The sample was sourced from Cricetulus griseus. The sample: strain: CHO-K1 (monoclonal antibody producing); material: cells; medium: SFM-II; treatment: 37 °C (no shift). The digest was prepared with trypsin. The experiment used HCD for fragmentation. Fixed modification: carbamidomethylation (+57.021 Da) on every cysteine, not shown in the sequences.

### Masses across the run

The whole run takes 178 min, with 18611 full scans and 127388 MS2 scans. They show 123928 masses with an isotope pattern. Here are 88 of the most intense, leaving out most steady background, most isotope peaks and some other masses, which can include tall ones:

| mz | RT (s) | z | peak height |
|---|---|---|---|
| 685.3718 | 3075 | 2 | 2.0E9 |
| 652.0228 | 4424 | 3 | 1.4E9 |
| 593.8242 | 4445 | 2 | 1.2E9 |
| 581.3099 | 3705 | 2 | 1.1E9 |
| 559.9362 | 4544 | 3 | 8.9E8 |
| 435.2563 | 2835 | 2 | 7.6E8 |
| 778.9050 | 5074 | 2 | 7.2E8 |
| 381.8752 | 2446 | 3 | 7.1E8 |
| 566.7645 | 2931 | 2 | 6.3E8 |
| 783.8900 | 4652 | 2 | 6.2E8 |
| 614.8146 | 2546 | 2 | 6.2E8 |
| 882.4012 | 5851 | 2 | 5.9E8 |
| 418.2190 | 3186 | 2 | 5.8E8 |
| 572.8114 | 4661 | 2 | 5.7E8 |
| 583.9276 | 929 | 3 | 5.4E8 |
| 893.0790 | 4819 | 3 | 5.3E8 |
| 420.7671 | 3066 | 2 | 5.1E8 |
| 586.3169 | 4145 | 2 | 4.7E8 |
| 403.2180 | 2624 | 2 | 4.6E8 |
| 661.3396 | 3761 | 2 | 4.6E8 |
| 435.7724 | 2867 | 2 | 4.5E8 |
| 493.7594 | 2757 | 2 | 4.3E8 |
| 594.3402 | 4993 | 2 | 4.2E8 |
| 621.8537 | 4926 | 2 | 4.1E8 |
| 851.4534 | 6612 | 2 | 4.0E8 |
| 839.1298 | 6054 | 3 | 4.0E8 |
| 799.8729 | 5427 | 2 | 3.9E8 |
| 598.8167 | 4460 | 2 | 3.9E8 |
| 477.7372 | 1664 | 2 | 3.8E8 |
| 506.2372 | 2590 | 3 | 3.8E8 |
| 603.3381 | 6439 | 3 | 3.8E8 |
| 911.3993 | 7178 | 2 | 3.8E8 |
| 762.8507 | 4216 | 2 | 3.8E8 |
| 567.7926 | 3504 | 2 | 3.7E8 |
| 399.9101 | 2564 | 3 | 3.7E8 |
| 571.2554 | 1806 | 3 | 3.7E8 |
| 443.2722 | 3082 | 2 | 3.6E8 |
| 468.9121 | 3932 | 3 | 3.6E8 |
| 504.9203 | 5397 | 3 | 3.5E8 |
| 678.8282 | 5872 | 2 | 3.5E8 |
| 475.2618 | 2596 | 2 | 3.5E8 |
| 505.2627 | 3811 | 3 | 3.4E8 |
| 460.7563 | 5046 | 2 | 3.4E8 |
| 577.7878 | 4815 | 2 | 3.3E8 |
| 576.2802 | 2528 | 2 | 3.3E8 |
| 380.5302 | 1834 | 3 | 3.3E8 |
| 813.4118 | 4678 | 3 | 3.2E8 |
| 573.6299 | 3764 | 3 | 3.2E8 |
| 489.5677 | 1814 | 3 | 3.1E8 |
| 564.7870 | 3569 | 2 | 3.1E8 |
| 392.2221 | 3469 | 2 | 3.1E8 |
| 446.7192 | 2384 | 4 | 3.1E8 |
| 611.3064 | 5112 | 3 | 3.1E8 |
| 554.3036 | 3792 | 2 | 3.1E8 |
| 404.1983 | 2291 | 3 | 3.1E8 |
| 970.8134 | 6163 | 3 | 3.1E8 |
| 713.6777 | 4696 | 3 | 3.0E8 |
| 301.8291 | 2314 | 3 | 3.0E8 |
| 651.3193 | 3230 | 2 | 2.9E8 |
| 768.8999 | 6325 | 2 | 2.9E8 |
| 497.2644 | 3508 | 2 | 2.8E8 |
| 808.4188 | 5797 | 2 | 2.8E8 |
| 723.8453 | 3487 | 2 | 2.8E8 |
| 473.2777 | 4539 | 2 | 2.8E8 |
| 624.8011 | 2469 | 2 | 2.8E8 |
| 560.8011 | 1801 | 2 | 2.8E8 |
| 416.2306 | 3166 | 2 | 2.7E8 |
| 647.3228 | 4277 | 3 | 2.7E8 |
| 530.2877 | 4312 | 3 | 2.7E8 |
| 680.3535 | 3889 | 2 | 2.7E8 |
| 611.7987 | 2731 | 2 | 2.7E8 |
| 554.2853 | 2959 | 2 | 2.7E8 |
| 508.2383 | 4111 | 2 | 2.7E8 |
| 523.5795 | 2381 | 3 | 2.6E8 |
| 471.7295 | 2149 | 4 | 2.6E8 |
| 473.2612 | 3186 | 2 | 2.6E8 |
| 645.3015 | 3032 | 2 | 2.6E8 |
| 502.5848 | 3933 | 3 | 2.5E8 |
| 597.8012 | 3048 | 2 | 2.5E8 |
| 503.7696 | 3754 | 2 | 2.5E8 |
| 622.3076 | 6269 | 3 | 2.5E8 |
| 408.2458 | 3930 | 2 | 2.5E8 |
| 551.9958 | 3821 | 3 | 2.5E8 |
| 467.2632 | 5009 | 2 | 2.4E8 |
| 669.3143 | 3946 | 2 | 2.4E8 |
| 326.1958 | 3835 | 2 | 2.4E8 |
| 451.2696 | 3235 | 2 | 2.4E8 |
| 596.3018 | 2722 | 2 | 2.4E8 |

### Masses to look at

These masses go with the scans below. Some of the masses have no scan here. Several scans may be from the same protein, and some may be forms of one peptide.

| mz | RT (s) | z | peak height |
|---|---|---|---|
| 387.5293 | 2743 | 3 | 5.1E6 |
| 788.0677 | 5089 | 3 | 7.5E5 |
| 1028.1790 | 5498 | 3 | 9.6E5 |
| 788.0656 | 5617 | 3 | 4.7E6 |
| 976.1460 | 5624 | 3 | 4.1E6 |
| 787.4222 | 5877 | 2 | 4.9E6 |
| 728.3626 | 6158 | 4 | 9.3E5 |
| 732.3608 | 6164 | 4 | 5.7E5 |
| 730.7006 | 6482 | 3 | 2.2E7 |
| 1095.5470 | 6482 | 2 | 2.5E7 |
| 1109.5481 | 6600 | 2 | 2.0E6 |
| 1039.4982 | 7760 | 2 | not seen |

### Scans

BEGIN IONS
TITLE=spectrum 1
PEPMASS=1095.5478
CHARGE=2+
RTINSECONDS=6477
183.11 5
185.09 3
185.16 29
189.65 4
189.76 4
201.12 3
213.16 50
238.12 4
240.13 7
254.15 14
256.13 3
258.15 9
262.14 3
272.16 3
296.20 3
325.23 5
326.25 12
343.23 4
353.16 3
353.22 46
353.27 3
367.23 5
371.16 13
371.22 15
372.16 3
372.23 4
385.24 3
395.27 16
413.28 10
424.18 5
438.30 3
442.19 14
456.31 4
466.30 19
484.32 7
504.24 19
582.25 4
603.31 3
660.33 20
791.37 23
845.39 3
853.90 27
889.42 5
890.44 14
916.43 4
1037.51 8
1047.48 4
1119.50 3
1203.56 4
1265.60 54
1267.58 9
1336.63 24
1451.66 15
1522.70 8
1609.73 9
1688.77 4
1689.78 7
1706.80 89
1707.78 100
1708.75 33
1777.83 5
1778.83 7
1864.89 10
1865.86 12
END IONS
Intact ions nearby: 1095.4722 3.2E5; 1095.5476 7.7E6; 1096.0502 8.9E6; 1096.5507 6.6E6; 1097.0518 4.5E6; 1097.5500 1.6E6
Best match: VIISAPSADAPMFVMGVNQDK, probability 99%
Labelled peaks: y2 at 262.14, y4 at 504.24, y5 at 603.31, y6 at 660.33, y7 at 791.37, y8 at 890.44, y9 at 1037.51, y11 at 1265.60, y12 at 1336.63, y13 at 1451.66, y14 at 1522.70, y15 at 1609.73, y16 at 1706.80, y16 2+ at 853.90, y17 at 1777.83, y17 2+ at 889.42, y18 at 1864.89, b2 at 213.16, b3 at 326.25, b4 at 413.28, b5 at 484.32, y16-H2O at 1688.77, y16-NH3 at 1689.78, y16-NH3 2+ at 845.39, b4-H2O at 395.27, b5-H2O at 466.30, a2 at 185.16, internal-IS-H2O at 183.11, internal-PS at 185.09, internal-IS at 201.12, internal-SAP-H2O at 238.12, internal-ISA-H2O at 254.15, internal-SAP at 256.13, internal-ISA at 272.16, internal-IISA at 385.24, internal-PSADA at 442.19, y17 isotope at 1778.83

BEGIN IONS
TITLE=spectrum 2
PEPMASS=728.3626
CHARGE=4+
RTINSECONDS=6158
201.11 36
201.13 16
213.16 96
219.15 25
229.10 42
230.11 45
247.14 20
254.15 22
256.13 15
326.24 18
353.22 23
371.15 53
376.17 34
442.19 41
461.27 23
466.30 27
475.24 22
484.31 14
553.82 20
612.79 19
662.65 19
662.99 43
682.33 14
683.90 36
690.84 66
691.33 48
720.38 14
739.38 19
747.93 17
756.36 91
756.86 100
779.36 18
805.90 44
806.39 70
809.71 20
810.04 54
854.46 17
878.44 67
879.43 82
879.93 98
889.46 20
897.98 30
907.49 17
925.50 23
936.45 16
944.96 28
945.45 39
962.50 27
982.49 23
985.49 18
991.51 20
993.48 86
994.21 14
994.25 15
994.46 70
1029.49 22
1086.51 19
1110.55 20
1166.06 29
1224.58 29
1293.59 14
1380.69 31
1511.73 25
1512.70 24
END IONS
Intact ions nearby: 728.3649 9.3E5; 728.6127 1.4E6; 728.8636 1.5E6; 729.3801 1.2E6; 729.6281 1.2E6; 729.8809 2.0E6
Relative to scan 1, this peptide measures about 720.34 Da heavier. The peaks in common include scan 1's b2, b3 and b5. Shifted by that mass: scan 1's y2 to 982.49 (y8 here), y4 to 1224.58 (y10 here), y6 to 1380.69 (y12 here), y7 to 1511.73 (y13 here).
Best match: VIISAPSADAPMFVMGVNQDKYDNSLK, probability 99%
Labelled peaks: y4 at 461.27, y8 at 982.49, y9 at 1110.55, y10 at 1224.58, y10 2+ at 612.79, y12 at 1380.69, y12 2+ at 690.84, y13 at 1511.73, y13 2+ at 756.36, y14 2+ at 805.90, y15 2+ at 879.43, y16 2+ at 944.96, y17 2+ at 993.48, y17 3+ at 662.65, y19 2+ at 1086.51, y22 3+ at 809.71, b2 at 213.16, b3 at 326.24, b5 at 484.31, b9 at 854.46, b10 at 925.50, y12-NH3 2+ at 682.33, y16-NH3 2+ at 936.45, b5-H2O at 466.30, b10-H2O at 907.49, internal-SAP at 256.13, internal-PSAD at 371.15, internal-PMF at 376.17, internal-PSADA at 442.19, internal-PMFV at 475.24, y17 3+ isotope at 662.99, y14 2+ isotope at 806.39, y22 3+ isotope at 810.04, y15 2+ isotope at 879.93, y16 2+ isotope at 945.45

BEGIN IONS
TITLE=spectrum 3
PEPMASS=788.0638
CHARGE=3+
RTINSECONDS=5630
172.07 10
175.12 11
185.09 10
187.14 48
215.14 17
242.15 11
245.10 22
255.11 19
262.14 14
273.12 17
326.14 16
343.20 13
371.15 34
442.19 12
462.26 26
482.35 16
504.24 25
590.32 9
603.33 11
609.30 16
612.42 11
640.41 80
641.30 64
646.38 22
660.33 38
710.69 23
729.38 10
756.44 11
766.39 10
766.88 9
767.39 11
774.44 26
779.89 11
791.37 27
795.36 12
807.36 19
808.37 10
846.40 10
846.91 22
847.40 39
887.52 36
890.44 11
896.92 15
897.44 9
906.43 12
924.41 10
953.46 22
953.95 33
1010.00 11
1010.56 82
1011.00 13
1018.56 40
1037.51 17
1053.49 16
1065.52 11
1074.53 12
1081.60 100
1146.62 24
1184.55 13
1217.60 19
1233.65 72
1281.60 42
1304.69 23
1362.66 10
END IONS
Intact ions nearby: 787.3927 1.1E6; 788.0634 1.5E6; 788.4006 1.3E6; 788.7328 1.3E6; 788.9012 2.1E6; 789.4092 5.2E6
Relative to scan 1, this peptide measures about 172.09 Da heavier. Shared peaks include that scan's y2, y4, y6, y7, y8 and y9.
Best match: RVIISAPSADAPM[+15.9949]FVMGVNQDK, probability 70%; or RVIISAPSADAPMFVM[+15.9949]GVNQDK, probability 30%
Same sequence; the site is what is uncertain.
Labelled peaks, assuming the first: y2 at 262.14, y4 at 504.24, y6 at 660.33, y7 at 791.37, y8 at 890.44, y9 at 1037.51, y10 at 1184.55, y11 at 1281.60, y11 2+ at 641.30, b4 at 482.35, b6 at 640.41, b10 at 1010.56, b11 at 1081.60, y11-CH4SO at 1217.60, y11-CH4SO 2+ at 609.30, a6 at 612.42, internal-PSAD at 371.15, internal-PSADA at 442.19
Probable co-eluting peptide: GNTASQMIQALSLDK, charge 2, m/z 788.90; its peaks: b2 at 172.07, b3 at 273.12, y4 at 462.26, y8 at 887.52, y9 at 1018.56, y10 at 1146.62, y11 at 1233.65, y12 at 1304.69

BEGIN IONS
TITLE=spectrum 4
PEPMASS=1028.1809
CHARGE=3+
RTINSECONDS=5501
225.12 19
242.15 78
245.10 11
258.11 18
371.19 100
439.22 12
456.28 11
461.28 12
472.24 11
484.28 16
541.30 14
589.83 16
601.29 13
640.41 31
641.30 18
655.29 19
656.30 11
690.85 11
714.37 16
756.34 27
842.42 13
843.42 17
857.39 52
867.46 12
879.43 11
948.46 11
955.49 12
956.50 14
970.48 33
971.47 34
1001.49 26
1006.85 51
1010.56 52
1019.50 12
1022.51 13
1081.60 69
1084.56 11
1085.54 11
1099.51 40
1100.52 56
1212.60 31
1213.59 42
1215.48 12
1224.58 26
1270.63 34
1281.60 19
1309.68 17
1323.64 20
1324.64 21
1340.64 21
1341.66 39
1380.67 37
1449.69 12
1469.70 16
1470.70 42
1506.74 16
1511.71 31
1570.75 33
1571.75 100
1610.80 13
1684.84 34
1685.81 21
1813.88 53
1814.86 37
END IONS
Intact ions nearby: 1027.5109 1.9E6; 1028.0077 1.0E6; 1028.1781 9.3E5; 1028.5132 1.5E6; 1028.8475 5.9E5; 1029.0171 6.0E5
Against scan 2, this peptide measures about 172.10 Da heavier. Recurring here: scan 2's y4, y10, y12, y12 2+, y13 and y15 2+.
Best match: RVIISAPSADAPM[+15.9949]FVMGVNQDKYDNSLK, probability 80%; or RVIISAPSADAPMFVM[+15.9949]GVNQDKYDNSLK, probability 10%
Same sequence; the site is what is uncertain.
Labelled peaks, assuming the first: y4 at 461.28, y7 at 867.46, y10 at 1224.58, y11 at 1323.64, y12 at 1380.67, y12 2+ at 690.85, y13 at 1511.71, y14 at 1610.80, y15 2+ at 879.43, y17 2+ at 1001.49, b6 at 640.41, b10 at 1010.56, b11 at 1081.60, b11 2+ at 541.30, b12 2+ at 589.83, b16-H2O at 1684.84, b16-NH3 at 1685.81, b16-NH3 2+ at 843.42, precursor-CH4SO 3+ at 1006.85, precursor-NH3 3+ at 1022.51, internal-ADA at 258.11, y11 isotope at 1324.64
Probable co-eluting peptide: IQEITEQLEITTSEYEK, charge 2, m/z 1027.51; its peaks: b2 at 242.15, b3 at 371.19, y3 at 439.22, b4 at 484.28, b6 at 714.37, y6 at 756.34, y7 at 857.39, y8 at 970.48, b9 at 1084.56, y9 at 1099.51, y10 at 1212.60, y12 at 1469.70, y13 at 1570.75

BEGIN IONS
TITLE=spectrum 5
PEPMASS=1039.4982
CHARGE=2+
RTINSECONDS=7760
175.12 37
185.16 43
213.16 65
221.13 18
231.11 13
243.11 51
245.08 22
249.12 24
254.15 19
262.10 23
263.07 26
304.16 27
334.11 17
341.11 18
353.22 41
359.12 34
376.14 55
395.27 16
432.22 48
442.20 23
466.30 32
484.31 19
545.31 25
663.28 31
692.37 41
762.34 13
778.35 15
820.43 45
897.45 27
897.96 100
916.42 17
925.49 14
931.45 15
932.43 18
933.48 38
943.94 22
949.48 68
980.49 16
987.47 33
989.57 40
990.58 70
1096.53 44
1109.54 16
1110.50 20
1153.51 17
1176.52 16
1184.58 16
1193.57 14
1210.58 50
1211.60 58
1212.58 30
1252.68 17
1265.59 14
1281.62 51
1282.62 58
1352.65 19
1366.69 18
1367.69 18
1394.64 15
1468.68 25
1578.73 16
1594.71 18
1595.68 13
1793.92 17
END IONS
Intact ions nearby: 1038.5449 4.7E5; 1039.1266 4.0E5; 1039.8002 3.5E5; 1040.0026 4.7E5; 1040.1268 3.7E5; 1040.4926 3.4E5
Compared with scan 1, this peptide measures about 112.10 Da lighter. Recurring here: scan 1's b2 and b5. Shifted by that mass: that scan's y11 to 1153.51 (y10 here).
Best match: VIISAPSADAPM[+15.9949]FVMGVNQD, probability 85%; or another sequence or form, probability 15%
Labelled peaks: y2 at 262.10, y3 at 376.14, y6 at 663.28, y7 at 762.34, y10 at 1153.51, b2 at 213.16, b5 at 484.31, b10 at 925.49, y2-NH3 at 245.08, y3-NH3 at 359.12, b4-H2O at 395.27, b5-H2O at 466.30, a2 at 185.16, internal-PSADA at 442.20

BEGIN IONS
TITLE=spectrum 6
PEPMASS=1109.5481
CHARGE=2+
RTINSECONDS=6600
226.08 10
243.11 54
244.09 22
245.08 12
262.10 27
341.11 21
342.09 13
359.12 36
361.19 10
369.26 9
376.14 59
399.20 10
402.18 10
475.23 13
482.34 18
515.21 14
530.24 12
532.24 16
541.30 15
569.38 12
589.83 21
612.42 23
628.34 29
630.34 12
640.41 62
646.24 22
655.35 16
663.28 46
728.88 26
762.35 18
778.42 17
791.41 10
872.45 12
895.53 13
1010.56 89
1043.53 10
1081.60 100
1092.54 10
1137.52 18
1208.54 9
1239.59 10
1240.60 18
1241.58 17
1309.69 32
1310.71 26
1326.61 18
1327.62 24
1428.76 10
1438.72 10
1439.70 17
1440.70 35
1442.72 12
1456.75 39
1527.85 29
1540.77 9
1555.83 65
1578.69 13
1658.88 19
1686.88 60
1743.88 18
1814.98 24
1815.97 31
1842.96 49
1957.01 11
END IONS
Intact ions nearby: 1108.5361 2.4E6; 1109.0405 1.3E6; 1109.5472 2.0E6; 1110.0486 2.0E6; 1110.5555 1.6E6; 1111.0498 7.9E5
Against scan 5, the neutral mass is about 140.10 Da heavier. Shared peaks include that scan's y2, y3, y6 and y7.
Best match: RVIISAPSADAPMFVMGVNQD, probability 99%
Labelled peaks: y2 at 262.10, y3 at 376.14, y5 at 532.24, y6 at 663.28, y7 at 762.35, y10 at 1137.52, y11 at 1208.54, y15 at 1578.69, b3 at 369.26, b4 at 482.34, b5 at 569.38, b6 at 640.41, b9 at 895.53, b10 at 1010.56, b11 at 1081.60, b11 2+ at 541.30, b12 2+ at 589.83, b13 at 1309.69, b13 2+ at 655.35, b14 at 1456.75, b14 2+ at 728.88, b15 at 1555.83, b15 2+ at 778.42, b16 at 1686.88, b17 at 1743.88, b17 2+ at 872.45, b18 at 1842.96, b19 at 1957.01, y2-H2O at 244.09, y2-NH3 at 245.08, y3-NH3 at 359.12, y5-NH3 at 515.21, y6-NH3 at 646.24, a6 at 612.42, a14 at 1428.76, a16 at 1658.88, internal-NQ at 243.11, internal-GVNQ at 399.20, internal-MGVN at 402.18

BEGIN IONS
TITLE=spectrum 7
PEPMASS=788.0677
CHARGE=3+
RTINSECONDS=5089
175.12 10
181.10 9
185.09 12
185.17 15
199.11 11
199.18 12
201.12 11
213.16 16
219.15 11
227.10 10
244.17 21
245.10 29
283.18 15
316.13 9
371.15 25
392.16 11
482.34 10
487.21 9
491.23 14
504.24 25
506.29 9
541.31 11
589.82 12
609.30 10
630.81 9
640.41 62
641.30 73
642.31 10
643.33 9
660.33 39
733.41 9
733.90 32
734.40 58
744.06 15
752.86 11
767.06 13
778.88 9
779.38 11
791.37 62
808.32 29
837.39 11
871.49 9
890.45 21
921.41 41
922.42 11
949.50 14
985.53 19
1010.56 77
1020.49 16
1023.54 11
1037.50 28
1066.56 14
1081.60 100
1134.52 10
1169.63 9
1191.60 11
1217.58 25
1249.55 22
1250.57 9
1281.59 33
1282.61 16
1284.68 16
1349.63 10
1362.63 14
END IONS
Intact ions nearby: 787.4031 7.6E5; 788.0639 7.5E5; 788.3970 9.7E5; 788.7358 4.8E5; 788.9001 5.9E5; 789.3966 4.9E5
Relative to scan 6, the neutral mass is about 144.10 Da heavier. Shared peaks include that scan's b4, b6, b10, b11, b11 2+ and b12 2+.
Best match: RVIISAPSADAPM[+15.9949]FVMGVNQDK, probability 90%
Labelled peaks: y4 at 504.24, y6 at 660.33, y7 at 791.37, y8 at 890.45, y9 at 1037.50, y11 at 1281.59, y11 2+ at 641.30, b4 at 482.34, b6 at 640.41, b10 at 1010.56, b11 at 1081.60, b11 2+ at 541.31, b12 2+ at 589.82, y4-NH3 at 487.21, y6-H2O at 642.31, y9-NH3 at 1020.49, y11-CH4SO 2+ at 609.30, internal-PS at 185.09, internal-VI-CO at 185.17, internal-IS at 201.12, internal-VI at 213.16, internal-PM[+15.9949] at 245.10, internal-APM[+15.9949] at 316.13, internal-PSAD at 371.15, internal-PM[+15.9949]F at 392.16, internal-PM[+15.9949]FV at 491.23

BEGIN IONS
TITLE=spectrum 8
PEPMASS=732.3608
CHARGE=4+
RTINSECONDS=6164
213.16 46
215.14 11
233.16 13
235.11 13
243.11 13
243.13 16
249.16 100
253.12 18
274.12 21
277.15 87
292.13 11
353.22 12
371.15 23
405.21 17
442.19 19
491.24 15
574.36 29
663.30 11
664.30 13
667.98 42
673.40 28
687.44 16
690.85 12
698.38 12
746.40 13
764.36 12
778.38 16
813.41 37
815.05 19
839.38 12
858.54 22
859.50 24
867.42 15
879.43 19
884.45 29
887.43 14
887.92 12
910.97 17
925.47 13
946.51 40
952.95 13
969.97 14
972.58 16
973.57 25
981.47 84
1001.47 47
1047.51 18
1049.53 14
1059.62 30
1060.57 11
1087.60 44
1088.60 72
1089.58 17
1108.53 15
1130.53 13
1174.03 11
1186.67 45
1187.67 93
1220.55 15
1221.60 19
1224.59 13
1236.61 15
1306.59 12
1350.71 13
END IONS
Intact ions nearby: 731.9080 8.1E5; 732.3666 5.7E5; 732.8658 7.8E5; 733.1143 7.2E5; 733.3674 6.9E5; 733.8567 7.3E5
Against scan 2, this peptide measures about 15.99 Da heavier. Shared peaks include scan 2's b2, y10 and y12 2+. Moved by the same mass, divided by the ion's charge: that scan's y13 2+ to 764.36, y15 2+ to 887.43, y16 2+ to 952.95, y17 2+ to 1001.47, y17 3+ to 667.98.
Best match: VIISAPSADAPMFVM[+15.9949]GVNQDKYDNSLK, probability 85%; or another sequence or form, probability 15%
Labelled peaks: y10 at 1224.59, y12 2+ at 690.85, y13 2+ at 764.36, y15 2+ at 887.43, y16 2+ at 952.95, y17 2+ at 1001.47, y17 3+ at 667.98, y22 3+ at 815.05, b2 at 213.16

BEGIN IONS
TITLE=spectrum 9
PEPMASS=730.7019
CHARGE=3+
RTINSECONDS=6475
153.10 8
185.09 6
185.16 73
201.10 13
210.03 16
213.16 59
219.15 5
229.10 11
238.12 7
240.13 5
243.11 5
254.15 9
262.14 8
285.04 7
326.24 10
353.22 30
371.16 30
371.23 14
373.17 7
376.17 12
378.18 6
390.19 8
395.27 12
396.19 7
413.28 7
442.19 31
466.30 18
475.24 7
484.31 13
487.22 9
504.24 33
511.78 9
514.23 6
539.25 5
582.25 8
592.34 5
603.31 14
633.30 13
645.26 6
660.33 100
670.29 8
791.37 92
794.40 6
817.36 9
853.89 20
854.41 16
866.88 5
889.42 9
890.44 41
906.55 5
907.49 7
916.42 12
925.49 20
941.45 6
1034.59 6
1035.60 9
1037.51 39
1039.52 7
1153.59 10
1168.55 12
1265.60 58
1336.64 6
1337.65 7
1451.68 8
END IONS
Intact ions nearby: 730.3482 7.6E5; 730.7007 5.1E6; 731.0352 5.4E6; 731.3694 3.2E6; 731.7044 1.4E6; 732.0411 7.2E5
Same neutral mass as scan 1, in a different charge state and at about the same time. Recurring here: that scan's y7, y8, y9, y11, y12, y13, y16 2+ and y17 2+.
Best match: VIISAPSADAPMFVMGVNQDK, probability 99%
Labelled peaks: y2 at 262.14, y3 at 390.19, y4 at 504.24, y5 at 603.31, y6 at 660.33, y7 at 791.37, y7 2+ at 396.19, y8 at 890.44, y9 at 1037.51, y10 at 1168.55, y11 at 1265.60, y11 2+ at 633.30, y12 at 1336.64, y13 at 1451.68, y16 2+ at 853.89, y17 2+ at 889.42, b2 at 213.16, b3 at 326.24, b4 at 413.28, b5 at 484.31, b10 at 925.49, b12 at 1153.59, y3-NH3 at 373.17, y4-NH3 at 487.22, b4-H2O at 395.27, b5-H2O at 466.30, b10-H2O at 907.49, a2 at 185.16, internal-PS at 185.09, internal-PM-CO at 201.10, internal-PM at 229.10, internal-NQ at 243.11, internal-PSAD at 371.16, internal-PMF at 376.17, internal-MFV at 378.18, internal-PSADA at 442.19, internal-PMFV at 475.24, y12 isotope at 1337.65

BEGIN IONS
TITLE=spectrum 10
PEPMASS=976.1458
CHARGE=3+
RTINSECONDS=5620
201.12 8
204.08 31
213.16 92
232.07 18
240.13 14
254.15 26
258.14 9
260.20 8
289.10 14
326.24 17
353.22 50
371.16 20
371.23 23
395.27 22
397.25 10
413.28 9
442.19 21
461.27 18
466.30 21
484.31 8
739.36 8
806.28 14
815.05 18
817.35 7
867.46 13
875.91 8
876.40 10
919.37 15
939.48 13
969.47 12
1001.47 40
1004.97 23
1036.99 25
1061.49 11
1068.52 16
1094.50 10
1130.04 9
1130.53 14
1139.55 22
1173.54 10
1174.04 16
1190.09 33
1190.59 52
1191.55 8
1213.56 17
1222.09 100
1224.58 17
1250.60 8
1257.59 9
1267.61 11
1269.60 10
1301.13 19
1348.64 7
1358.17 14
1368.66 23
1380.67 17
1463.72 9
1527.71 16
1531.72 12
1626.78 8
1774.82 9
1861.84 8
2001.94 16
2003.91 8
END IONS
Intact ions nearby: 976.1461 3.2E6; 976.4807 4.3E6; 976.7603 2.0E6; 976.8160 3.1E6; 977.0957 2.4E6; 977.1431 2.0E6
The same neutral mass as scan 8, in a different charge state, but 9 min earlier. Shared peaks include that scan's b2, y10 and y17 2+.
Best match: VIISAPSADAPMFVM[+15.9949]GVNQDKYDNSLK, probability 99%
Labelled peaks: y2 at 260.20, y4 at 461.27, y6 at 739.36, y7 at 867.46, y10 at 1224.58, y12 at 1380.67, y13 at 1527.71, y14 at 1626.78, y17 at 2001.94, y17 2+ at 1001.47, y18 2+ at 1036.99, y19 2+ at 1094.50, y21 2+ at 1173.54, y23 2+ at 1257.59, b2 at 213.16, b3 at 326.24, b4 at 413.28, b5 at 484.31, y17-CH4SO 2+ at 969.47, y22-NH3 2+ at 1213.56, y25-H2O 2+ at 1348.64, b4-H2O at 395.27, b5-H2O at 466.30, precursor 2+ at 1463.72, internal-IS at 201.12, internal-PSADA at 442.19, y21 2+ isotope at 1174.04
Probable co-eluting peptide: CAGCDELIFSNEYTQAENQNWHLK, charge 3, m/z 976.43; its peaks: b2 at 232.07, b3 at 289.10, y3 at 397.25, b7 at 806.28, b8 at 919.37, y7 at 939.48, y8 at 1068.52, y9 at 1139.55, y10 at 1267.61, y11 at 1368.66, y12 at 1531.72, y14 at 1774.82, y15 at 1861.84

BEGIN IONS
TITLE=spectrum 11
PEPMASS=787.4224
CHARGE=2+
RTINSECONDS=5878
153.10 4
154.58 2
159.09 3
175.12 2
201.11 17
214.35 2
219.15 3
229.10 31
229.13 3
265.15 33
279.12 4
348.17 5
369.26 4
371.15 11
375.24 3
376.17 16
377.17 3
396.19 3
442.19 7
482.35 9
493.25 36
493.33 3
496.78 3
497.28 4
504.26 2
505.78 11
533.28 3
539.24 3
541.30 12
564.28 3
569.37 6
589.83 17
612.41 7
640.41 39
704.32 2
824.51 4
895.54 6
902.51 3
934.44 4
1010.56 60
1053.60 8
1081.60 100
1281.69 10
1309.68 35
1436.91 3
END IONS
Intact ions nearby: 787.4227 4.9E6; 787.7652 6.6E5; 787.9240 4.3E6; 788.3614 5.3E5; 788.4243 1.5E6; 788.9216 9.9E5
Compared with scan 6, this peptide measures about 644.25 Da lighter. Shared peaks include that scan's b5, b6, b9, b10, b11, b11 2+, b12 2+ and b13. Shifted by that mass: that scan's y11 to 564.28 (y5 here), y15 to 934.44 (y9 here).
Best match: RVIISAPSADAPMFV, probability 85%; or RVILSAPSADAPMFV, probability 15%
These differ only by I and L, which have the same mass.
Labelled peaks, assuming the first: y2 at 265.15, y3 at 396.19, y4 at 493.25, y5 at 564.28, y9 at 934.44, b3 at 369.26, b4 at 482.35, b5 at 569.37, b6 at 640.41, b8 at 824.51, b9 at 895.54, b10 at 1010.56, b10 2+ at 505.78, b11 at 1081.60, b11 2+ at 541.30, b12 2+ at 589.83, b13 at 1309.68, b10-H2O 2+ at 496.78, b10-NH3 2+ at 497.28, a11 at 1053.60, a13 at 1281.69, internal-PM-CO at 201.11, internal-PM at 229.10, internal-MF at 279.12, internal-PSAD at 371.15, internal-PMF at 376.17, internal-PSADA at 442.19, internal-PSADAP at 539.24

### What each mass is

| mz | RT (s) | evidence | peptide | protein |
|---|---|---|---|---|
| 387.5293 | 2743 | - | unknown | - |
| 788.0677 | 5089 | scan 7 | RVIISAPSADAPM[+15.9949]FVMGVNQDK | GAPDH |
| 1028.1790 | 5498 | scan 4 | RVIISAPSADAPM[+15.9949]FVMGVNQDKYDNSLK (site uncertain) | GAPDH |
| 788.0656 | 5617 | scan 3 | RVIISAPSADAPM[+15.9949]FVMGVNQDK (site uncertain) | GAPDH |
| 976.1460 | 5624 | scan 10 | VIISAPSADAPMFVM[+15.9949]GVNQDKYDNSLK | GAPDH |
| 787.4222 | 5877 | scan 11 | RVIISAPSADAPMFV | GAPDH |
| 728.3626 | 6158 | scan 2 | VIISAPSADAPMFVMGVNQDKYDNSLK | GAPDH |
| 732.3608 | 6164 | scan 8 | VIISAPSADAPMFVM[+15.9949]GVNQDKYDNSLK | GAPDH |
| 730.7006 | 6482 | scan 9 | VIISAPSADAPMFVMGVNQDK | GAPDH |
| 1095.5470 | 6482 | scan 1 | VIISAPSADAPMFVMGVNQDK | GAPDH |
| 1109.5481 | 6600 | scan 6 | RVIISAPSADAPMFVMGVNQD | GAPDH |
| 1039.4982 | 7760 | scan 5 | VIISAPSADAPM[+15.9949]FVMGVNQD | GAPDH |

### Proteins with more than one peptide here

- Scans 1, 2, 3, 4, 5, 6, 7, 8, 9, 10 and 11: 7 peptides of Glyceraldehyde-3-phosphate dehydrogenase (GAPDH, P17244). These scans cover residues 116-143 of its 333 residues.